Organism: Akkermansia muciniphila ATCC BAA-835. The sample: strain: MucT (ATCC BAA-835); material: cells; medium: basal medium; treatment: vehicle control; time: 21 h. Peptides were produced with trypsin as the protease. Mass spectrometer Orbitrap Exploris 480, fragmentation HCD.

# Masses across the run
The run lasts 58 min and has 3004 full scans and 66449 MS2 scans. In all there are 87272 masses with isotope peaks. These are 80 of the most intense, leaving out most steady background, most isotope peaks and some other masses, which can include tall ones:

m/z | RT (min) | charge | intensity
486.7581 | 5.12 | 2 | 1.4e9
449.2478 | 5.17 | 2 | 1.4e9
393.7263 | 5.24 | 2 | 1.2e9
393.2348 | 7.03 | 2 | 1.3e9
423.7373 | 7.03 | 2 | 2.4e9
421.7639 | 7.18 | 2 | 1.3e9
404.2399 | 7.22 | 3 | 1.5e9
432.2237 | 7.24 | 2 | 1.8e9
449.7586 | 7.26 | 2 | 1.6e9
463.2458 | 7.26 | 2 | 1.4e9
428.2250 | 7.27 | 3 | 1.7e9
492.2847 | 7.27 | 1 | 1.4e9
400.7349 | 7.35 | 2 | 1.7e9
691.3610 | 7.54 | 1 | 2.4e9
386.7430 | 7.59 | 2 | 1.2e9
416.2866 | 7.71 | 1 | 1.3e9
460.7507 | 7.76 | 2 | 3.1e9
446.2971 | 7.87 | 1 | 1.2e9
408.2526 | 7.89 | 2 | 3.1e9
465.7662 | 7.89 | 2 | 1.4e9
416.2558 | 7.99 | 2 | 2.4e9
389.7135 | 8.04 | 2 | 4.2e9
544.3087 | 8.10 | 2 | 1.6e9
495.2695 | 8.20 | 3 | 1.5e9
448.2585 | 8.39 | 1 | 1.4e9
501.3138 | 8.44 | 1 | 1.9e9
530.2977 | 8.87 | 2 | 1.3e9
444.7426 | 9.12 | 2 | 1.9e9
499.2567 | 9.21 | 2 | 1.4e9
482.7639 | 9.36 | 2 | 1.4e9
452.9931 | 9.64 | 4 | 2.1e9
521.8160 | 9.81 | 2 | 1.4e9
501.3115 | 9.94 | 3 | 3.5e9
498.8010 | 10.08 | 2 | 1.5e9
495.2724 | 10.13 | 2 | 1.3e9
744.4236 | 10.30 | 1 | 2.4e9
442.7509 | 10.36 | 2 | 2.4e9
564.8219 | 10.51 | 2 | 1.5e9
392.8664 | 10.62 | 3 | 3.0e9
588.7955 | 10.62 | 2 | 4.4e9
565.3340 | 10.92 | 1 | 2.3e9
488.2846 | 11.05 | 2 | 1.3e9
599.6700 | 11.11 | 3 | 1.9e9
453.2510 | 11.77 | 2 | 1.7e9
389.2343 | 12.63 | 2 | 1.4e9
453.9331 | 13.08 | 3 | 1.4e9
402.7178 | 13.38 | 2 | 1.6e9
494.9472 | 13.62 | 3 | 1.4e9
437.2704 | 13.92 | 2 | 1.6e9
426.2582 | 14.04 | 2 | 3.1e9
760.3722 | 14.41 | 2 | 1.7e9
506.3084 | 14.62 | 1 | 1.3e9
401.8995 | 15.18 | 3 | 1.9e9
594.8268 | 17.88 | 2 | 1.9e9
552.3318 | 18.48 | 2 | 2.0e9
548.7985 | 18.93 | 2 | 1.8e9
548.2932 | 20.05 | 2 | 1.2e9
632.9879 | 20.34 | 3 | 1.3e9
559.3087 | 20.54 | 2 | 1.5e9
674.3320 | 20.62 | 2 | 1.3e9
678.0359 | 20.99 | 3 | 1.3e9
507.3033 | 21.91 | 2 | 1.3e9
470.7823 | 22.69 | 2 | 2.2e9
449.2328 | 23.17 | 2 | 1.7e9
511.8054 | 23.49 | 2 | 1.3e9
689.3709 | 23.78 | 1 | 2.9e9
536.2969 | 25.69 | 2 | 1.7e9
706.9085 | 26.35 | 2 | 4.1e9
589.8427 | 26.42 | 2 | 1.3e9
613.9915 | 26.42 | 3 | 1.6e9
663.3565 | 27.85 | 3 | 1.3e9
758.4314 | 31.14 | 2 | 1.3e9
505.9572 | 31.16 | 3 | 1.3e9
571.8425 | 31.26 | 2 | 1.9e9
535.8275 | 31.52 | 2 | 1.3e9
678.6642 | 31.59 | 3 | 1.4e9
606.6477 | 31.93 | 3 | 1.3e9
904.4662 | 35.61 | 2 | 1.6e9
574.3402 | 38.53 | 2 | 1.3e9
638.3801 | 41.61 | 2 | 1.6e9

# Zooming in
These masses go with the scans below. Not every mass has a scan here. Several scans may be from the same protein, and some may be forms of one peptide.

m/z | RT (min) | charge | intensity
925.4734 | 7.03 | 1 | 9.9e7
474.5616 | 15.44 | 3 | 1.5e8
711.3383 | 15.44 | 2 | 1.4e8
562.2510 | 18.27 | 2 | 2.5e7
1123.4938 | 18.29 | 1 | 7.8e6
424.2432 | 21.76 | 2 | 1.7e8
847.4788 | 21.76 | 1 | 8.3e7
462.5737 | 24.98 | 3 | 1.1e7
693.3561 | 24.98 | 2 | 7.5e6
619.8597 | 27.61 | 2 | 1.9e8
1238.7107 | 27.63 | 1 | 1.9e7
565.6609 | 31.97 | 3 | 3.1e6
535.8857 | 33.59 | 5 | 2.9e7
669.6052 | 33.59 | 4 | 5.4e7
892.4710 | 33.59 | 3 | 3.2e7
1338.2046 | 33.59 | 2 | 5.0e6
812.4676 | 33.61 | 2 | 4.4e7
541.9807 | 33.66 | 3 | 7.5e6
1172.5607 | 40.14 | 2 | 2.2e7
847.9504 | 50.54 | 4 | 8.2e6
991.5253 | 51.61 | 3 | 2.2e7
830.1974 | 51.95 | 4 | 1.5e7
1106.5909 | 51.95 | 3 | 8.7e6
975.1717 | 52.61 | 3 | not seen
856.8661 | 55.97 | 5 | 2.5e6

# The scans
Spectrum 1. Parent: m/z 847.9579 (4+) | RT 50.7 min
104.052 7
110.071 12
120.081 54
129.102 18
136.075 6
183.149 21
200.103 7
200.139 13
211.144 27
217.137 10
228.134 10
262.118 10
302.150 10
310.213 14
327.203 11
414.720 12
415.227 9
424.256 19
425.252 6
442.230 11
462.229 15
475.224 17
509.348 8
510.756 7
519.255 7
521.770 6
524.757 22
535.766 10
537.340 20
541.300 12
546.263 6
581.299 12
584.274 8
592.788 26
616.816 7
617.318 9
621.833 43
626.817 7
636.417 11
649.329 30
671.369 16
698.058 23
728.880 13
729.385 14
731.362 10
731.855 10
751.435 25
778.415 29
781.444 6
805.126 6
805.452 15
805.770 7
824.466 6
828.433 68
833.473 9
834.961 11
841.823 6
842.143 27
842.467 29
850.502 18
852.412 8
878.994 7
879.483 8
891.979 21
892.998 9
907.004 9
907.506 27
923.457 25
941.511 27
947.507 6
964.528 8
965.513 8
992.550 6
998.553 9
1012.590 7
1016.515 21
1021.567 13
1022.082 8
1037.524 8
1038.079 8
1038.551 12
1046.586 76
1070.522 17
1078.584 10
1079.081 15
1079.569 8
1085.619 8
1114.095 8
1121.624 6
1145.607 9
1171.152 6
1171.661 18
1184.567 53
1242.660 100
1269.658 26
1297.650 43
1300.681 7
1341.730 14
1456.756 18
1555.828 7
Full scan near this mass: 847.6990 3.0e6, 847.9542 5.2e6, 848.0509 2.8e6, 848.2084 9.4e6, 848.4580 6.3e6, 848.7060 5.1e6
Assignments:
y(4)	546.263
y(7) +PGK	828.433
y(7)++	414.720
y(8) +L	941.511
y(10) +GF	1145.607
y(11) +P	1242.660
y(11)++	621.833
y(12) +V	1341.730
y(12)++	671.369
y(13) +D	1456.756
y(13)++	728.880
y(14) +V	1555.828
y(14)++	778.415
y(15)++ +L	834.961
y(16)++ +N	891.979
y(19)++ +PLV	1046.586
y(19)+++	698.058
b(6)	852.412
b(7) +A	923.457
b(7)++	462.229
b(8) +F	1070.522
b(8)++	535.766
b(9) +N	1184.567
b(9)++	592.788
b(10) +I	1297.650
b(10)++	649.329
b(9)-NH3++	584.274
b(19)-NH3++	1114.095
a(10)	1269.658
int IP-CO	183.149
int NI-CO	200.139
int IP	211.144
int NI	228.134
int FN	262.118
int PGF	302.150
int PLV	310.213
int LVN	327.203
int PLVN	424.256
int NLVD	442.230
int PLVNL	537.340
immonium F	120.081
y(13)++ isotope	729.385
Top candidate: FIRFC[Propionamide]NAFNIPLVNLVDVPGFLPGKNQER [0.65]
Source protein: Carboxyl transferase (Amuc_0201, B2UM96), if the peptide is right

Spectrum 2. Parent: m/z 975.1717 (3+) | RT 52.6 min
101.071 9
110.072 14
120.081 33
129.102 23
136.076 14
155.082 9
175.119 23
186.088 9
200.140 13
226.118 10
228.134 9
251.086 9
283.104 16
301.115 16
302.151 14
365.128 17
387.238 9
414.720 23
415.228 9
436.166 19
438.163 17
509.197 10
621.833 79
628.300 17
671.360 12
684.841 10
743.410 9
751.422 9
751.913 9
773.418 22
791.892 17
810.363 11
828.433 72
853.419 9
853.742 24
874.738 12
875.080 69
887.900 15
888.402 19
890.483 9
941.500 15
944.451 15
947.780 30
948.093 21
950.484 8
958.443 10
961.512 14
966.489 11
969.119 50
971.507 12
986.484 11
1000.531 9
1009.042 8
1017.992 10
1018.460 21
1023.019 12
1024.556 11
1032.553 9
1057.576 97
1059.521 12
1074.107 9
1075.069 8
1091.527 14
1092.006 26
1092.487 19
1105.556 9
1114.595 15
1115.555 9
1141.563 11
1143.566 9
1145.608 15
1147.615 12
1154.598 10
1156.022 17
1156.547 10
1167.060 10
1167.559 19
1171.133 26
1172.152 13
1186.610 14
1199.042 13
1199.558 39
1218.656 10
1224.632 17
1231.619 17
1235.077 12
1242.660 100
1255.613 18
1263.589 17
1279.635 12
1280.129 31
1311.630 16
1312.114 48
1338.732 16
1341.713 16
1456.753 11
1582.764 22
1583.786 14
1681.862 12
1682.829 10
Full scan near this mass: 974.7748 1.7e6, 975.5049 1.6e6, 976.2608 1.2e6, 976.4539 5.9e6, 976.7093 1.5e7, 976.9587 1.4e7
Assignments: nothing assigned
Top candidate: unassigned

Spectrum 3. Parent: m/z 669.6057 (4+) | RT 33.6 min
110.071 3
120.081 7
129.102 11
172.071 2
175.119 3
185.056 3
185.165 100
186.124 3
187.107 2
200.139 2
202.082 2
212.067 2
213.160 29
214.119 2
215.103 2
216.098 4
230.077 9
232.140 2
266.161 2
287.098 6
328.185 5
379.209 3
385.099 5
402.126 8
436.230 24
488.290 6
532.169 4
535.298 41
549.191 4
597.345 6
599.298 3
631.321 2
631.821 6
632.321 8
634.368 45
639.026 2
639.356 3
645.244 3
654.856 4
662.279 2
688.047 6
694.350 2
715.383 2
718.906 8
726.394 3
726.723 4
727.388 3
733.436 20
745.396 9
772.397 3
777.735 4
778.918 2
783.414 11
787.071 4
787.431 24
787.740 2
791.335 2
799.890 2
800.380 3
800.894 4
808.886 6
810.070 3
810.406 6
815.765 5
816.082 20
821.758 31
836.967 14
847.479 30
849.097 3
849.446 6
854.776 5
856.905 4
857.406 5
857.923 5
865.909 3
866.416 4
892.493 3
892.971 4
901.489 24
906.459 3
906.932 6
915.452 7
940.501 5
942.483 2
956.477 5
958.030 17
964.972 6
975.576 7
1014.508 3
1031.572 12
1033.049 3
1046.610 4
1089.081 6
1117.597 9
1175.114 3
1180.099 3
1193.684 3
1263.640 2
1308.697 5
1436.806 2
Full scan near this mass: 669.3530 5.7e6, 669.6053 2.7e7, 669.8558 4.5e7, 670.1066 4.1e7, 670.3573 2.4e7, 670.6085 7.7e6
Assignments:
y(1) +R	175.119
y(2) +G	232.140
y(3) +F	379.209
y(4) +G	436.230
y(5) +V	535.298
y(6) +V	634.368
y(7) +V	733.436
y(8) +N	847.479
y(9) +K	975.576
y(9)++	488.290
y(10) +A	1046.610
y(11) +F	1193.684
y(11)++	597.345
y(12) +D	1308.697
y(12)++	654.856
y(13) +K	1436.806
y(13)++	718.906
y(14)++ +H	787.431
y(15)++ +V	836.967
y(16)++ +E	901.489
y(17)++ +L	958.030
y(17)+++	639.026
y(18)++ +F	1031.572
y(18)+++	688.047
y(19)++ +D	1089.081
y(19)+++	726.394
y(20)++ +G	1117.597
y(20)+++	745.396
y(21)+++ +N	783.414
y(22)+++ +D	821.758
y(23)+++ +V	854.776
b(2) +LV	213.160
b(3) +D	328.185
y(14)-NH3++	778.918
y(16)-H2O++	892.493
y(16)-NH3++	892.971
b(8)-NH3	857.406
b(16)-NH3++	906.459
a(2)	185.165
int NG	172.071
int NV-CO	186.124
int VD-CO	187.107
int AK	200.139
int DN-CO	202.082
int NV	214.119
int VD	215.103
int DN	230.077
int HK	266.161
int DNG	287.098
int DNGD	402.126
immonium H	110.071
immonium F	120.081
y(17)+++ isotope	639.356
y(19)+++ isotope	726.723
Top candidate: LVDNGDFLEVHKDFAKNVVVGFGR [0.99]
Source protein: Carboxyl transferase (Amuc_0201, B2UM96)

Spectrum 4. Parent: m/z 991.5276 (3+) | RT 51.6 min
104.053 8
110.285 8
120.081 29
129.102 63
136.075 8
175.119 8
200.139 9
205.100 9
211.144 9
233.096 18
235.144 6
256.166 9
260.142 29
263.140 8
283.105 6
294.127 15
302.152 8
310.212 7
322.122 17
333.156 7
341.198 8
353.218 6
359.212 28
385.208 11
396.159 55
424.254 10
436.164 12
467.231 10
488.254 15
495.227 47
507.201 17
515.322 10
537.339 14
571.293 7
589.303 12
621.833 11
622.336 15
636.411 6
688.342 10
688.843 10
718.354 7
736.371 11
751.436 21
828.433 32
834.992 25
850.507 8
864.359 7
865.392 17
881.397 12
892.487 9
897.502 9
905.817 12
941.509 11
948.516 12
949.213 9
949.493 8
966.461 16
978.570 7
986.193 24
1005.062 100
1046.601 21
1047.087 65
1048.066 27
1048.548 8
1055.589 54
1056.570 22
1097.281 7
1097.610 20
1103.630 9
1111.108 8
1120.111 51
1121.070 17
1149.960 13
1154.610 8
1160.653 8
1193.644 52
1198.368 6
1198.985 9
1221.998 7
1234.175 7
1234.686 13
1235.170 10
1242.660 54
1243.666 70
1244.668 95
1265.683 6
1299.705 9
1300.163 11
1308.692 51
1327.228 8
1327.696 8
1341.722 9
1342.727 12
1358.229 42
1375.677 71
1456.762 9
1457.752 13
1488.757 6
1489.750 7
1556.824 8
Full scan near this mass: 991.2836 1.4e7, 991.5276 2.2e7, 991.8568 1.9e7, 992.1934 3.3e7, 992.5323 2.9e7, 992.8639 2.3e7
Assignments:
y(1) +R	175.119
y(7)	828.433
y(8) +L	941.509
y(11) +PGF	1242.660
y(11)++	621.833
y(12) +V	1341.722
y(13) +D	1456.762
b(2) +FC[Propionamide]	322.122
b(3) +N	436.164
b(4) +A	507.201
b(7) +FNI	881.397
a(2)	294.127
immonium F	120.081
y(11)++ isotope	622.336
y(11) isotope	1243.666
y(11) 2nd isotope	1244.668
y(12) isotope	1342.727
Top candidate: FC[Propionamide]NAFNIPLVNLVDVPGFLPGKNQER [0.40]
Source protein: Carboxyl transferase (Amuc_0201, B2UM96), if the peptide is right

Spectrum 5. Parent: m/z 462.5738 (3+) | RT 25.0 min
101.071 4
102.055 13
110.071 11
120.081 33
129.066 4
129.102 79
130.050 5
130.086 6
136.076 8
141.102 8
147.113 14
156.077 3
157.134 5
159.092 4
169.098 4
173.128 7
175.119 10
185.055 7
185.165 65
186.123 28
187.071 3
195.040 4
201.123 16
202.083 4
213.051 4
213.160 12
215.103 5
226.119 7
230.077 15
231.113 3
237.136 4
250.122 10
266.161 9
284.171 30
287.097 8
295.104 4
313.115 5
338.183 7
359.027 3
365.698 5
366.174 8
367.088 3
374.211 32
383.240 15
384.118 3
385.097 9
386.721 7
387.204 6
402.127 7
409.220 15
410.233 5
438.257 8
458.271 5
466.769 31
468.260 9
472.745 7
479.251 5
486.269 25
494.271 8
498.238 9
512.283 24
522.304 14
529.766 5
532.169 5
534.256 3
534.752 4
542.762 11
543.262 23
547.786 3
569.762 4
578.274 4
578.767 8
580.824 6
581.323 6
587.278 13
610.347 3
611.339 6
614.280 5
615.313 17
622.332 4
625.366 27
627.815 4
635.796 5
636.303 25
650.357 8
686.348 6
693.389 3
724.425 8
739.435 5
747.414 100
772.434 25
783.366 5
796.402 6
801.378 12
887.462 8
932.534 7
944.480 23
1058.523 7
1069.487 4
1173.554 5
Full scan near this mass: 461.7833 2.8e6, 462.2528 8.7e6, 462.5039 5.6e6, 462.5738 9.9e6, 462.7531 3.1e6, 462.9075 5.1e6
Relative to scan 3, the neutral mass is about 1289.69 Da lighter. Recurring here: that scan's b(2). Moved by the same mass, divided by the ion's charge: scan 3's y(13) to 147.113 (y(1) here), y(18)++ to 386.721 (y(6)++ here), y(20)++ to 472.745 (y(8)++ here).
Assignments:
y(1) +K	147.113
y(2) +H	284.171
y(3) +V	383.240
y(4) +E	512.283
y(5) +L	625.366
y(6) +F	772.434
y(6)++	386.721
y(7) +D	887.462
y(8) +G	944.480
y(8)++	472.745
y(9) +N	1058.523
y(9)++	529.766
y(10) +D	1173.554
y(10)++	587.278
b(2) +LV	213.160
b(6)	614.280
y(1)-H2O	129.102
y(1)-NH3	130.086
y(2)-H2O	266.161
y(4)-H2O	494.271
y(10)-H2O++	578.274
y(10)-NH3++	578.767
y(11)-H2O++	627.815
a(2)	185.165
int DNG	287.097
int EVH	366.174
int DNGD	402.127
immonium E	102.055
immonium H	110.071
immonium F	120.081
Top candidate: LVDNGDFLEVHK [0.99]
Source protein: Carboxyl transferase (Amuc_0201, B2UM96)

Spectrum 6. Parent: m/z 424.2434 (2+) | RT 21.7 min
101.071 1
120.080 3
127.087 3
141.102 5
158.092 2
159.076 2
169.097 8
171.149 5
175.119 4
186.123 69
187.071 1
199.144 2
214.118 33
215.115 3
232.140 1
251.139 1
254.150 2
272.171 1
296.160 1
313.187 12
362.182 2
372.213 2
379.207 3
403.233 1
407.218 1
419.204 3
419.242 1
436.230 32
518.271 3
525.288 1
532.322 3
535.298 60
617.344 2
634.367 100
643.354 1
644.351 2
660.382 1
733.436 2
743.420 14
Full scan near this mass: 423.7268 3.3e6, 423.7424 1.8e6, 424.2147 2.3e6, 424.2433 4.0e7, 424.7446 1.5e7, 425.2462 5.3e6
Against scan 3, the neutral mass is about 1827.92 Da lighter. The peaks in common include that scan's y(1), y(2), y(3), y(4), y(5), y(6) and y(7).
Assignments:
y(1) +R	175.119
y(2) +G	232.140
y(3) +F	379.207
y(4) +G	436.230
y(5) +V	535.298
y(6) +V	634.367
y(7) +V	733.436
b(2) +NV	214.118
b(3) +V	313.187
y(1)-NH3	158.092
y(2)-NH3	215.115
y(3)-NH3	362.182
y(4)-NH3	419.204
y(5)-NH3	518.271
y(6)-NH3	617.344
b(3)-NH3	296.160
a(2)	186.123
int VV-CO	171.149
int VV	199.144
int VVGF	403.233
immonium F	120.080
Top candidate: NVVVGFGR [0.99]
Source protein: Carboxyl transferase (Amuc_0201, B2UM96)

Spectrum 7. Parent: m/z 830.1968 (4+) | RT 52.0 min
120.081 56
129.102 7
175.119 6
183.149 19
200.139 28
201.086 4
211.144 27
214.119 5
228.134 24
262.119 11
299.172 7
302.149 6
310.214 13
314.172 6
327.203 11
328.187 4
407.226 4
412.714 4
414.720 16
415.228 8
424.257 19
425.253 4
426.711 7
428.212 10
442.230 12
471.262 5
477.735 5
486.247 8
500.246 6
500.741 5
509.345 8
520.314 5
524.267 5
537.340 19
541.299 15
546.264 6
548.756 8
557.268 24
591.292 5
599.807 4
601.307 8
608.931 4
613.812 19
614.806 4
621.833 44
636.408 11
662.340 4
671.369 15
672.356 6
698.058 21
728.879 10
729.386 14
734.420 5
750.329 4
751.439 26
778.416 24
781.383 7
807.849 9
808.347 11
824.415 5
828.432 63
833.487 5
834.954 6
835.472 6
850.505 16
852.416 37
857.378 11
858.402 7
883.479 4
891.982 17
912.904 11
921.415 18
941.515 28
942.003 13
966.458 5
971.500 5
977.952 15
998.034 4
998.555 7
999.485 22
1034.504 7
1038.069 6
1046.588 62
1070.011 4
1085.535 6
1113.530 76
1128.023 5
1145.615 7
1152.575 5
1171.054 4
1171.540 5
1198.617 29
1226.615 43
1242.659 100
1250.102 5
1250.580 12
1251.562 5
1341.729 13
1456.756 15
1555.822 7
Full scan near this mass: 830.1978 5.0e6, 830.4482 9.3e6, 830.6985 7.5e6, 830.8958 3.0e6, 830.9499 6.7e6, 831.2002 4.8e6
Assignments:
y(1) +R	175.119
y(4) +NQE	546.264
y(7) +PGK	828.432
y(7)++	414.720
y(8) +L	941.515
y(8)++	471.262
y(10) +GF	1145.615
y(11) +P	1242.659
y(11)++	621.833
y(12) +V	1341.729
y(12)++	671.369
y(13) +D	1456.756
y(13)++	728.879
y(14) +V	1555.822
y(14)++	778.416
y(15)++ +L	834.954
y(16)++ +N	891.982
y(19)++ +PLV	1046.588
y(19)+++	698.058
b(6)	781.383
b(7) +A	852.416
b(7)++	426.711
b(8) +F	999.485
b(8)++	500.246
b(9) +N	1113.530
b(9)++	557.268
b(10) +I	1226.615
b(10)++	613.812
b(11)++ +P	662.340
y(19)-NH3++	1038.069
b(9)-NH3++	548.756
a(9)	1085.535
a(10)	1198.617
int IP-CO	183.149
int IP	211.144
int VN	214.119
int FN	262.119
int PGF	302.149
int PLV	310.214
int VDV	314.172
int LVN	327.203
int LVD	328.187
int PLVN	424.257
int NLVD	442.230
int PLVNL	537.340
int PLVNLV	636.408
immonium F	120.081
y(13)++ isotope	729.386
Top candidate: FIRFCNAFNIPLVNLVDVPGFLPGKNQER [0.99]
Source protein: Carboxyl transferase (Amuc_0201, B2UM96)
Likely also present: NLAEIMFGTSDALIQVDMSEYMEKHTTSR (4+), giving b(2) 228.134, b(3) 299.172, b(4) 428.212, b(5) 541.299, y(5) 601.307, b(12) 1250.580

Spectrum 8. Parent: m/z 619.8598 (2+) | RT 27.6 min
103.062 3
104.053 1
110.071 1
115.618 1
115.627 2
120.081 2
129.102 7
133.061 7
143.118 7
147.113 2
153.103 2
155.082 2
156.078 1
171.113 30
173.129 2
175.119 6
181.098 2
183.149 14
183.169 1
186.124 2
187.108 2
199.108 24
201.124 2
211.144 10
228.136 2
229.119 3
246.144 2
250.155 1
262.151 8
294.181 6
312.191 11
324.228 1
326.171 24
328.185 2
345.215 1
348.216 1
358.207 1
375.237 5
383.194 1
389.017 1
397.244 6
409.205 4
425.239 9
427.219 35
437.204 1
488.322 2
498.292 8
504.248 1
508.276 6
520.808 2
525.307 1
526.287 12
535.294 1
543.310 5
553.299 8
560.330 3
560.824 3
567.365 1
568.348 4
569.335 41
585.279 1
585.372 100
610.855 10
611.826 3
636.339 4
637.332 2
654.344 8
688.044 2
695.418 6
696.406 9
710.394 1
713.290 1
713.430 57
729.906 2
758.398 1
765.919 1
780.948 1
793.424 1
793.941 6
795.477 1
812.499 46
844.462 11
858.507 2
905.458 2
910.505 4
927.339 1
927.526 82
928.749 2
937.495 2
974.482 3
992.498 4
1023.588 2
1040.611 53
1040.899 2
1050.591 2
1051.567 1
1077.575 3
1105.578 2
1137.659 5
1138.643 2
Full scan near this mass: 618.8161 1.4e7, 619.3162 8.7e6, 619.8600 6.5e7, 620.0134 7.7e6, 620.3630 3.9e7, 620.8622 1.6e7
Assignments:
y(1) +R	175.119
y(2) +S	262.151
y(3) +I	375.237
y(4) +I	488.322
y(5) +P	585.372
y(6) +Q	713.430
y(7) +V	812.499
y(8) +D	927.526
y(9) +L	1040.611
y(9)++	520.808
y(10) +P	1137.659
y(10)++	569.335
b(2) +TP	199.108
b(3) +L	312.191
b(4) +D	427.219
b(5) +V	526.287
b(6) +Q	654.344
y(3)-NH3	358.207
y(5)-H2O	567.365
y(5)-NH3	568.348
y(6)-H2O	695.418
y(6)-NH3	696.406
y(6)-H2O++	348.216
y(7)-NH3	795.477
y(8)-NH3	910.505
y(9)-NH3	1023.588
y(10)-H2O++	560.330
y(10)-NH3++	560.824
b(2)-H2O	181.098
b(3)-H2O	294.181
b(4)-H2O	409.205
b(5)-H2O	508.276
b(6)-H2O	636.339
a(2)	171.113
a(5)	498.292
parent-H2O++	610.855
int IS-CO	173.129
int PL-CO	183.149
int IS	201.124
int PL	211.144
int VQ	228.136
int LD	229.119
int PII	324.228
int PLD	326.171
int LDV	328.185
int PLDV	425.239
int PLDVQ	553.299
Top candidate: TPLDVQPIISR [0.99]
Source protein: Carboxyl transferase (Amuc_0201, B2UM96)

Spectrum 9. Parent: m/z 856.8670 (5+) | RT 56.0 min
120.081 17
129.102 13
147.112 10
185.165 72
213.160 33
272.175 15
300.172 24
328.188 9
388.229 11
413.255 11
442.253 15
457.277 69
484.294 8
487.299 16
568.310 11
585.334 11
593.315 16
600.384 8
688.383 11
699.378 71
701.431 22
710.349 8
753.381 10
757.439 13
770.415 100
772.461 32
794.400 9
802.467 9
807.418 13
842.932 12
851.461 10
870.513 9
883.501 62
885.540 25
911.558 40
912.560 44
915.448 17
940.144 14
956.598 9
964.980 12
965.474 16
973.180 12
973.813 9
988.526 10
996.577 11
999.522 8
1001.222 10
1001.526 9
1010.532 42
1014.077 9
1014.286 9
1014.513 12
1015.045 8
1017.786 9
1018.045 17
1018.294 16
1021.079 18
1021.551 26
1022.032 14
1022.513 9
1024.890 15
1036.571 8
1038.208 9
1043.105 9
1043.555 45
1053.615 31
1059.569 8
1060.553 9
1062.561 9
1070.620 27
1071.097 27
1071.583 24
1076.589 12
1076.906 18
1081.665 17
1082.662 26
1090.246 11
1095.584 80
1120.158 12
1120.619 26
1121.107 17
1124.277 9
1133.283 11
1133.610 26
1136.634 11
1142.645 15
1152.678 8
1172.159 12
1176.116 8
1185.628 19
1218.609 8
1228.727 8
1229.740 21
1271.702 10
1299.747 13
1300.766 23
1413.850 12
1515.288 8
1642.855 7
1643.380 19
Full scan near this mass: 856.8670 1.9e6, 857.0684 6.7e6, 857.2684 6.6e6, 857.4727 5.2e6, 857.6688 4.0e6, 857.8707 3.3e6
Assignments:
y(1) +K	147.112
y(4) +PNV	457.277
y(5) +Q	585.334
y(6) +N	699.378
y(7) +A	770.415
y(8) +I	883.501
y(8)++	442.253
y(9) +I	996.577
y(10) +G	1053.615
y(11) +V	1152.678
y(20)++	1021.079
y(21)++ +V	1070.620
y(22)++ +V	1120.158
b(2) +LV	213.160
b(3) +D	328.188
b(28)++	1515.288
b(28)+++	1010.532
b(29)+++ +V	1043.555
b(30)+++ +V	1076.589
b(31)++ +G	1642.855
b(31)+++	1095.584
b(32)+++ +I	1133.283
y(1)-H2O	129.102
y(5)-NH3	568.310
y(7)-NH3	753.381
y(10)-NH3	1036.571
b(19)-NH3++	1062.561
a(2)	185.165
int AKNV	413.255
immonium F	120.081
b(32)+++ isotope	1133.610
Top candidate: LVDNGDFLEVHKDFAKNVVVGFGRICGVVVGIIANQPNVK [0.90]
Source protein: Carboxyl transferase (Amuc_0201, B2UM96)
Likely also present: SGRPFLVIAEDIEGEALATLVVNR (3+), giving y(3) 388.229, y(4) 487.299, y(5) 600.384, y(6) 701.431, b(7) 757.439, b(11) 1185.628, y(12) 1271.702

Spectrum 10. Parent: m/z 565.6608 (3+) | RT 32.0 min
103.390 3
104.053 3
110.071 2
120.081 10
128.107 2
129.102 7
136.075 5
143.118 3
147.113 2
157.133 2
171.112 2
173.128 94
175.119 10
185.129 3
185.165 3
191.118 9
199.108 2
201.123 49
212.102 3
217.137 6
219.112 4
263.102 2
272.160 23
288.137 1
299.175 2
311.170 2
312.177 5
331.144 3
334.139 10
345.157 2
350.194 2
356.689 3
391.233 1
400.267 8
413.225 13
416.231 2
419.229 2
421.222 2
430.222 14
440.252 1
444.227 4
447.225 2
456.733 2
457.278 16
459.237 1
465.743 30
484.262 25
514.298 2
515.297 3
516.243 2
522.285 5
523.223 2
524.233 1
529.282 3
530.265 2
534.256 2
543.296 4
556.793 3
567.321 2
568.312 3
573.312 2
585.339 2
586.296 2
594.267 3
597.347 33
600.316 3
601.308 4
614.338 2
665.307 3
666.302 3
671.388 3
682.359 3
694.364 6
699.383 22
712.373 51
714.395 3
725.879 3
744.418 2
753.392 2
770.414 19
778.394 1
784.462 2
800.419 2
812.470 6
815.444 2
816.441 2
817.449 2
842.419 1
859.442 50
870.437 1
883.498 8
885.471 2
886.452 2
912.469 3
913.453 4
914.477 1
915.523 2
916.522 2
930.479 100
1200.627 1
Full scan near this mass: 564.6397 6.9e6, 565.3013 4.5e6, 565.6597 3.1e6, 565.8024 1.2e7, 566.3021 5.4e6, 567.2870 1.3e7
Assignments:
y(1) +K	147.113
y(4) +PNV	457.278
y(5) +Q	585.339
y(6)++ +N	350.194
y(7) +A	770.414
y(8) +I	883.498
b(2) +IC[Propionamide]	288.137
b(3) +G	345.157
b(4) +V	444.227
b(5) +V	543.296
b(7) +VG	699.383
b(8) +I	812.470
y(1)-H2O	129.102
y(4)-NH3	440.252
y(5)-NH3	568.312
y(6)-NH3	682.359
y(7)-NH3	753.392
a(4)	416.231
a(5)	515.297
a(7)	671.388
Top candidate: IC[Propionamide]GVVVGIIANQPNVK [0.40]
Source protein: Carboxyl transferase (Amuc_0201, B2UM96), if the peptide is right

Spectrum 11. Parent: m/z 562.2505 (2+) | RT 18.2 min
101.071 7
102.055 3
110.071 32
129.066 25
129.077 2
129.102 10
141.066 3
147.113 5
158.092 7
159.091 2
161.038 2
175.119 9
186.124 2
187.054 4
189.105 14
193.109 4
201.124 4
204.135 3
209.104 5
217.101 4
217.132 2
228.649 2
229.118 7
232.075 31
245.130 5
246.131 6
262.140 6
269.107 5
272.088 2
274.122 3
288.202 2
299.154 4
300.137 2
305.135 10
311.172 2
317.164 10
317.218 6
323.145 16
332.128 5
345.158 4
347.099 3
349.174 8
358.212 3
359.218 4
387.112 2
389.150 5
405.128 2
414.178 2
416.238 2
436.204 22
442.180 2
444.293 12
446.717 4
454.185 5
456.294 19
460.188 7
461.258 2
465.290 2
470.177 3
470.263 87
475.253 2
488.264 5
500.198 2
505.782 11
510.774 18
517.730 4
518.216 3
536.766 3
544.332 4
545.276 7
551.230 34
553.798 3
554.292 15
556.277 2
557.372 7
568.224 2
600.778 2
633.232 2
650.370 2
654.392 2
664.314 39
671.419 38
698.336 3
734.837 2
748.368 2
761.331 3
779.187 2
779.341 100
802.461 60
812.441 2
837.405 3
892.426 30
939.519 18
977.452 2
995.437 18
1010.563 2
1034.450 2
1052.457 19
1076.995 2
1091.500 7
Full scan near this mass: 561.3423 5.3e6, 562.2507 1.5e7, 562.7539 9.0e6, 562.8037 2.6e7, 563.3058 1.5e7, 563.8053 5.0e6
Assignments:
y(1) +K	147.113
y(2) +D	262.140
y(3) +S	349.174
y(4) +S	436.204
y(5) +D	551.230
y(6) +I	664.314
y(7) +D	779.341
y(8) +L	892.426
y(8)++	446.717
y(9) +C	995.437
y(10) +G	1052.457
b(2) +AG	129.066
b(3) +C	232.075
b(4) +L	345.158
b(5) +D	460.188
y(1)-H2O	129.102
y(7)-H2O	761.331
y(10)-H2O	1034.450
y(10)-H2O++	517.730
y(10)-NH3++	518.216
b(5)-H2O	442.180
a(2)	101.071
a(4)	317.164
int GCL	274.122
int CLD	332.128
int GCLD	389.150
int DSSD	405.128
Top candidate: AGCLDIDSSDK [0.99]
Source protein: Carboxyl transferase (Amuc_0201, B2UM96)
Likely also present: NAHMNIGVIR (2+), giving y(1) 175.119, y(2) 288.202, b(3) 323.145, y(4) 444.293, b(4) 454.185, y(6) 671.419, y(7) 802.461, b(8) 837.405, y(8) 939.519, y(9) 1010.563

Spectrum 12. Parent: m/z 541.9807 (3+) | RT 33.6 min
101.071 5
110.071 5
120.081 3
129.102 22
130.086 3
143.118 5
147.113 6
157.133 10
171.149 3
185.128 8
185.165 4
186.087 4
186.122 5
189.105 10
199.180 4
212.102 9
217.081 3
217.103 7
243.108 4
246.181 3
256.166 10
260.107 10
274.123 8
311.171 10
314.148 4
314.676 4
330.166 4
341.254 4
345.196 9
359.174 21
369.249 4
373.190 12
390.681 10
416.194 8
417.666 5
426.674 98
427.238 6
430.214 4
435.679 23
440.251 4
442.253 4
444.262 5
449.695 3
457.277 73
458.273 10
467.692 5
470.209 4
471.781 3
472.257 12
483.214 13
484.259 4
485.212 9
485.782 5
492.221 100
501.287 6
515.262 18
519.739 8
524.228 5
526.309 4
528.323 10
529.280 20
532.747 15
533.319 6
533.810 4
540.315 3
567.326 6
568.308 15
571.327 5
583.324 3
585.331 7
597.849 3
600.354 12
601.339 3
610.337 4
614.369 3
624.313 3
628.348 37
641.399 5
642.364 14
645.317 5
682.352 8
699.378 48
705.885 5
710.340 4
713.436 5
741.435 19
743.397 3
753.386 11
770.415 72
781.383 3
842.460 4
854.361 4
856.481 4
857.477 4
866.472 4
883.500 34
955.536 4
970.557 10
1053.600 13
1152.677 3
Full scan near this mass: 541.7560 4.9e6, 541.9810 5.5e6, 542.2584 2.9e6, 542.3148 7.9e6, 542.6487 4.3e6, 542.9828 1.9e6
Compared with scan 9, the neutral mass is about 2656.38 Da lighter. Recurring here: that scan's y(4), y(5), y(6), y(7), y(8), y(8)++, y(10) and y(11).
Assignments:
y(1) +K	147.113
y(2) +V	246.181
y(4) +PN	457.277
y(5) +Q	585.331
y(6) +N	699.378
y(7) +A	770.415
y(8) +I	883.500
y(8)++	442.253
y(10) +GI	1053.600
y(11) +V	1152.677
b(2) +IC	217.103
b(3) +G	274.123
b(4) +V	373.190
b(5) +V	472.257
b(6) +V	571.327
b(7) +G	628.348
b(8) +I	741.435
y(1)-H2O	129.102
y(1)-NH3	130.086
y(4)-NH3	440.251
y(5)-NH3	568.308
y(6)-NH3	682.352
y(7)-NH3	753.386
y(8)-NH3	866.472
b(7)-H2O	610.337
a(2)	189.105
a(4)	345.196
a(5)	444.262
a(7)	600.354
a(8)	713.436
int GVV	256.166
int CGV	260.107
int PNV	311.171
int ANQ	314.148
int CGVV	359.174
int VVGI	369.249
immonium Q	101.071
Top candidate: ICGVVVGIIANQPNVK [0.99]
Source protein: Carboxyl transferase (Amuc_0201, B2UM96)

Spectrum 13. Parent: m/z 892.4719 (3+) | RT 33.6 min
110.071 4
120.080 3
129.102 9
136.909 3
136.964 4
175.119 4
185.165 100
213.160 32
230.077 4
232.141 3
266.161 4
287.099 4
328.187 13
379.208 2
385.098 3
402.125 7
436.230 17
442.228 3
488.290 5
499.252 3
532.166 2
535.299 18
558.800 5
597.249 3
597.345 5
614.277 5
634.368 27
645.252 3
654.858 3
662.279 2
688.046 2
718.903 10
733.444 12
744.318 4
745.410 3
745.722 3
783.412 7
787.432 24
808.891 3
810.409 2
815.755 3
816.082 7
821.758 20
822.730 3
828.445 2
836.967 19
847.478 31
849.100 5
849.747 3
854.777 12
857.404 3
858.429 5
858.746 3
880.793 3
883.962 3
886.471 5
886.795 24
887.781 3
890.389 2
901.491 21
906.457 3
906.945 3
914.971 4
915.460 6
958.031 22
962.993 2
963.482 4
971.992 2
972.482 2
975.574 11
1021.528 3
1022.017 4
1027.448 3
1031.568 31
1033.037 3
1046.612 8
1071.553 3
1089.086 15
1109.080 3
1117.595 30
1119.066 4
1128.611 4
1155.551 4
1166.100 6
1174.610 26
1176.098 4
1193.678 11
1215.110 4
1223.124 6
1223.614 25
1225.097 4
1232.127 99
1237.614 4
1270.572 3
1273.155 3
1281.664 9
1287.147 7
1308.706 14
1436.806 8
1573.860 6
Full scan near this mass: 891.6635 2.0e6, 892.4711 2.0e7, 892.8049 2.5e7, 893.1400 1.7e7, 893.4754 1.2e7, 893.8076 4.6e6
Same neutral mass as scan 3, at another charge and at about the same time. The peaks in common include that scan's y(16)++, y(17)++, y(18)++, y(19)++, y(20)++, y(21)+++, y(22)+++ and y(23)+++.
Assignments:
y(1) +R	175.119
y(2) +G	232.141
y(3) +F	379.208
y(4) +G	436.230
y(5) +V	535.299
y(6) +V	634.368
y(7) +V	733.444
y(8) +N	847.478
y(9) +K	975.574
y(9)++	488.290
y(10) +A	1046.612
y(11) +F	1193.678
y(11)++	597.345
y(12) +D	1308.706
y(12)++	654.858
y(13) +K	1436.806
y(13)++	718.903
y(14) +H	1573.860
y(14)++	787.432
y(15)++ +V	836.967
y(16)++ +E	901.491
y(17)++ +L	958.031
y(18)++ +F	1031.568
y(19)++ +D	1089.086
y(20)++ +G	1117.595
y(21)++ +N	1174.610
y(21)+++	783.412
y(22)++ +D	1232.127
y(22)+++	821.758
y(23)++ +V	1281.664
y(23)+++	854.777
b(2) +LV	213.160
b(3) +D	328.187
b(4) +N	442.228
b(5) +G	499.252
b(6) +D	614.277
b(16)++	914.971
b(17)++ +N	971.992
b(18)++ +V	1021.528
y(20)-NH3++	1109.080
y(21)-NH3++	1166.100
y(22)-H2O++	1223.124
y(22)-NH3++	1223.614
y(23)-NH3++	1273.155
b(6)-NH3	597.249
b(7)-NH3	744.318
b(8)-NH3	857.404
b(16)-NH3++	906.457
b(17)-NH3++	963.482
a(2)	185.165
parent-H2O+++	886.471
parent-NH3+++	886.795
int DN	230.077
int HK	266.161
int DNG	287.099
int DNGD	402.125
immonium H	110.071
immonium F	120.080
Top candidate: LVDNGDFLEVHKDFAKNVVVGFGR [0.99]
Source protein: Carboxyl transferase (Amuc_0201, B2UM96)

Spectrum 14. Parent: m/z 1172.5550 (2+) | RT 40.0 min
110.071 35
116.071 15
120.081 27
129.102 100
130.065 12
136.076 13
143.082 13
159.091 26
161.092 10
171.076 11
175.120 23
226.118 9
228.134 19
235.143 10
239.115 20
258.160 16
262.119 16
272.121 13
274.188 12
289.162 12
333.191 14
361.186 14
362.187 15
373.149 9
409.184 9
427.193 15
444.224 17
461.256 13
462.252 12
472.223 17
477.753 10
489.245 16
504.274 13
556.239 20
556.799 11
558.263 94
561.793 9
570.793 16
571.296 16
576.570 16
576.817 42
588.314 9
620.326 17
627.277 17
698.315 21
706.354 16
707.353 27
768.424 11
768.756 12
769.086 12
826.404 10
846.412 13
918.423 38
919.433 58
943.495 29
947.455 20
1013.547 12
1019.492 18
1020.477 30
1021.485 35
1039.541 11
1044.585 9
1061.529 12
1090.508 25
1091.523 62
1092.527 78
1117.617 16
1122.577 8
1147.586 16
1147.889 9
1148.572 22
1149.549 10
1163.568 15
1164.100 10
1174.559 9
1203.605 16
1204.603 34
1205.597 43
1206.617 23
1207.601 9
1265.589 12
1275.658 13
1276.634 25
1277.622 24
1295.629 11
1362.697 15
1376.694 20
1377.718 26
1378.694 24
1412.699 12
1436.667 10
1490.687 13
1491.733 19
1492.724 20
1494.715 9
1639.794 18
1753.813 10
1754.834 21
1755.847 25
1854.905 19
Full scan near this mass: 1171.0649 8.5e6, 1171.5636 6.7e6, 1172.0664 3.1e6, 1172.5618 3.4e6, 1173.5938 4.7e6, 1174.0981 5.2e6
Assignments:
y(1) +R	175.120
y(2) +N	289.162
y(5) +PGD	558.263
y(11)	1174.559
b(7)	768.424
parent-H2O++	1163.568
Top candidate: LDTPLDLSADEGMSDLIPGDNR [0.60]
Source protein: Carboxyl transferase (Amuc_0201, B2UM96) (or a close relative), if the peptide is right

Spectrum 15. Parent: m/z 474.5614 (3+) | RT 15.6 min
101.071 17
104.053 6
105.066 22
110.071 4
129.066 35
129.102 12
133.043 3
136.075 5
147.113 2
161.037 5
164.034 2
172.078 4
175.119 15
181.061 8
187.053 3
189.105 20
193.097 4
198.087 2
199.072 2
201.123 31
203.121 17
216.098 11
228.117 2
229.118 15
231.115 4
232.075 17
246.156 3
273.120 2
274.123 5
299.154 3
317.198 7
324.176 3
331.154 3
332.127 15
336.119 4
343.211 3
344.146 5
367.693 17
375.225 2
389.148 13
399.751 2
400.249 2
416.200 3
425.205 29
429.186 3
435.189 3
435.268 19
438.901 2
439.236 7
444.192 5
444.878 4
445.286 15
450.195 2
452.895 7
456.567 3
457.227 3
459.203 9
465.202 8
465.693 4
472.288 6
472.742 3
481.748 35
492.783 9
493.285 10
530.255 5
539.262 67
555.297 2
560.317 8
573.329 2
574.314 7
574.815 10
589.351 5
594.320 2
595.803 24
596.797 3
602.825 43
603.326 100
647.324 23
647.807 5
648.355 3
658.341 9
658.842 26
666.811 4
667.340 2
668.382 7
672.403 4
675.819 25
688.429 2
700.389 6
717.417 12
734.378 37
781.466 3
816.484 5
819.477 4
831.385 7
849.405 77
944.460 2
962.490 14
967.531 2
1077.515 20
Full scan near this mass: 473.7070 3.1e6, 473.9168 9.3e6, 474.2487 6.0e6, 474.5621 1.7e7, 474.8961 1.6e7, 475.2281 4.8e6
Compared with scan 11, the neutral mass is about 298.18 Da heavier. Recurring here: that scan's b(2) and b(3). Shifted by that mass: scan 11's y(1) to 445.286 (y(4) here), y(2) to 560.317 (y(5) here), y(4) to 734.378 (y(7) here), y(5) to 849.405 (y(8) here), y(6) to 962.490 (y(9) here).
Assignments:
y(1) +R	175.119
y(2) +A	246.156
y(4) +KA	445.286
y(5) +D	560.317
y(6)++ +S	324.176
y(7) +S	734.378
y(7)++	367.693
y(8) +D	849.405
y(8)++	425.205
y(9) +I	962.490
y(9)++	481.748
y(10) +D	1077.515
y(10)++	539.262
y(11)++ +L	595.803
y(13)++ +GC	675.819
b(2) +AG	129.066
b(3) +C	232.075
y(8)-H2O++	416.200
y(9)-H2O++	472.742
y(10)-H2O++	530.255
y(13)-H2O++	666.811
a(2)	101.071
int GC-CO	133.043
int GC	161.037
int LD-CO	201.123
int LD	229.118
int GCL	274.123
int CLD	332.127
int DID	344.146
int GCLD	389.148
int LDID	457.227
Top candidate: AGCLDIDSSDKAAR [0.99]
Source protein: Carboxyl transferase (Amuc_0201, B2UM96)

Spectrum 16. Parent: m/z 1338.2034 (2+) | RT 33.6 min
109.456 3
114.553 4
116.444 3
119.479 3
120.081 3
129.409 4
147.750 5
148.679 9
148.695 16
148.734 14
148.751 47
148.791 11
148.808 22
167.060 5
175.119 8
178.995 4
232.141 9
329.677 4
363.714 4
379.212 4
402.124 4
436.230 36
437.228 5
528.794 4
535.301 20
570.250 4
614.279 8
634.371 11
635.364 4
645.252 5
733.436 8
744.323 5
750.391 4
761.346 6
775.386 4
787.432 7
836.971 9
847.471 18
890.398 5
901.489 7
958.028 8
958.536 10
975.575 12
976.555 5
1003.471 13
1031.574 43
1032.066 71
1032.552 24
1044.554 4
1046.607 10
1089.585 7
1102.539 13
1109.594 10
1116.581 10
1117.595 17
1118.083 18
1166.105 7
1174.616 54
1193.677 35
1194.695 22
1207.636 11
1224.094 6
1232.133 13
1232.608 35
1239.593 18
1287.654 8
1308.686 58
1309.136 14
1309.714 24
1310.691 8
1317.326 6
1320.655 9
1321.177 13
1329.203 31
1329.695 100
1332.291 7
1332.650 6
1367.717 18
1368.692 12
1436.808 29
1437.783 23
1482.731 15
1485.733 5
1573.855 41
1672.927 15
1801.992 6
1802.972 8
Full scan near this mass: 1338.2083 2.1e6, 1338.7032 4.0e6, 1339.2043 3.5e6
Same neutral mass as scan 3, at another charge and at about the same time. Shared peaks include scan 3's y(12), y(13), y(14)++, y(15)++, y(16)++, y(17)++, y(18)++ and y(20)++.
Assignments:
y(1) +R	175.119
y(2) +G	232.141
y(3) +F	379.212
y(4) +G	436.230
y(5) +V	535.301
y(6) +V	634.371
y(7) +V	733.436
y(8) +N	847.471
y(9) +K	975.575
y(10) +A	1046.607
y(11) +F	1193.677
y(12) +D	1308.686
y(13) +K	1436.808
y(14) +H	1573.855
y(14)++	787.432
y(15) +V	1672.927
y(15)++	836.971
y(16) +E	1801.992
y(16)++	901.489
y(17)++ +L	958.028
y(18)++ +F	1031.574
y(20)++ +GD	1117.595
y(21)++ +N	1174.616
y(22)++ +D	1232.133
b(6)	614.279
b(7) +F	761.346
b(9) +LE	1003.471
b(10) +V	1102.539
b(11) +H	1239.593
b(12) +K	1367.717
b(13) +D	1482.731
y(9)-NH3	958.536
y(21)-NH3++	1166.105
b(7)-NH3	744.323
parent-H2O++	1329.203
parent-NH3++	1329.695
int DNGD	402.124
immonium F	120.081
Top candidate: LVDNGDFLEVHKDFAKNVVVGFGR [0.99]
Source protein: Carboxyl transferase (Amuc_0201, B2UM96)

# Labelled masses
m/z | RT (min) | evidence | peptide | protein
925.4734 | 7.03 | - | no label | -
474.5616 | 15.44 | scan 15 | AGCLDIDSSDKAAR | Carboxyl transferase (B2UM96)
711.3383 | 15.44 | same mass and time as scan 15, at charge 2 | AGCLDIDSSDKAAR | Carboxyl transferase (B2UM96)
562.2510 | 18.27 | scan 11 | AGCLDIDSSDK | Carboxyl transferase (B2UM96)
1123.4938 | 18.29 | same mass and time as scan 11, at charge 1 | AGCLDIDSSDK | Carboxyl transferase (B2UM96)
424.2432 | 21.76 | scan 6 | NVVVGFGR | Carboxyl transferase (B2UM96)
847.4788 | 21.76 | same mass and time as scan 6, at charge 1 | NVVVGFGR | Carboxyl transferase (B2UM96)
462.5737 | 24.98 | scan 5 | LVDNGDFLEVHK | Carboxyl transferase (B2UM96)
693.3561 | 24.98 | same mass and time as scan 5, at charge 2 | LVDNGDFLEVHK | Carboxyl transferase (B2UM96)
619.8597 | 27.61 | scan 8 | TPLDVQPIISR | Carboxyl transferase (B2UM96)
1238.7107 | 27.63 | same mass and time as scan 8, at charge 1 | TPLDVQPIISR | Carboxyl transferase (B2UM96)
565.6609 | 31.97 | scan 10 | IC[Propionamide]GVVVGIIANQPNVK (only a guess) | Carboxyl transferase (B2UM96), if the peptide is right
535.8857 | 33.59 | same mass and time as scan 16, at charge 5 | LVDNGDFLEVHKDFAKNVVVGFGR | Carboxyl transferase (B2UM96)
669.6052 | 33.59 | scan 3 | LVDNGDFLEVHKDFAKNVVVGFGR | Carboxyl transferase (B2UM96)
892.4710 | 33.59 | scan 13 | LVDNGDFLEVHKDFAKNVVVGFGR | Carboxyl transferase (B2UM96)
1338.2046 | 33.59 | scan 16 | LVDNGDFLEVHKDFAKNVVVGFGR | Carboxyl transferase (B2UM96)
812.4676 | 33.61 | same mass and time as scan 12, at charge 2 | ICGVVVGIIANQPNVK | Carboxyl transferase (B2UM96)
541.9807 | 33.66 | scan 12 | ICGVVVGIIANQPNVK | Carboxyl transferase (B2UM96)
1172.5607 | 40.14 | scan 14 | LDTPLDLSADEGMSDLIPGDNR (uncertain) | Carboxyl transferase (B2UM96) (or a close relative), if the peptide is right
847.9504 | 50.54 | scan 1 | FIRFC[Propionamide]NAFNIPLVNLVDVPGFLPGKNQER (uncertain) | Carboxyl transferase (B2UM96), if the peptide is right
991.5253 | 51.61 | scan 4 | FC[Propionamide]NAFNIPLVNLVDVPGFLPGKNQER (only a guess) | Carboxyl transferase (B2UM96), if the peptide is right
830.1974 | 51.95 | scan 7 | FIRFCNAFNIPLVNLVDVPGFLPGKNQER | Carboxyl transferase (B2UM96)
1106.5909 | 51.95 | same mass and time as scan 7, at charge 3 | FIRFCNAFNIPLVNLVDVPGFLPGKNQER | Carboxyl transferase (B2UM96)
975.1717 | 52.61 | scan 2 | no label | -
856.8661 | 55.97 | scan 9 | LVDNGDFLEVHKDFAKNVVVGFGRICGVVVGIIANQPNVK | Carboxyl transferase (B2UM96)

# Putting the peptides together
- Scans 3, 5, 6, 7, 8, 9, 11, 12, 13, 15 and 16: 9 peptides of Carboxyl transferase (Amuc_0201, B2UM96). These scans cover residues 283-376 of its 521 residues. Scans 1, 4, 10 and 14 may belong here too.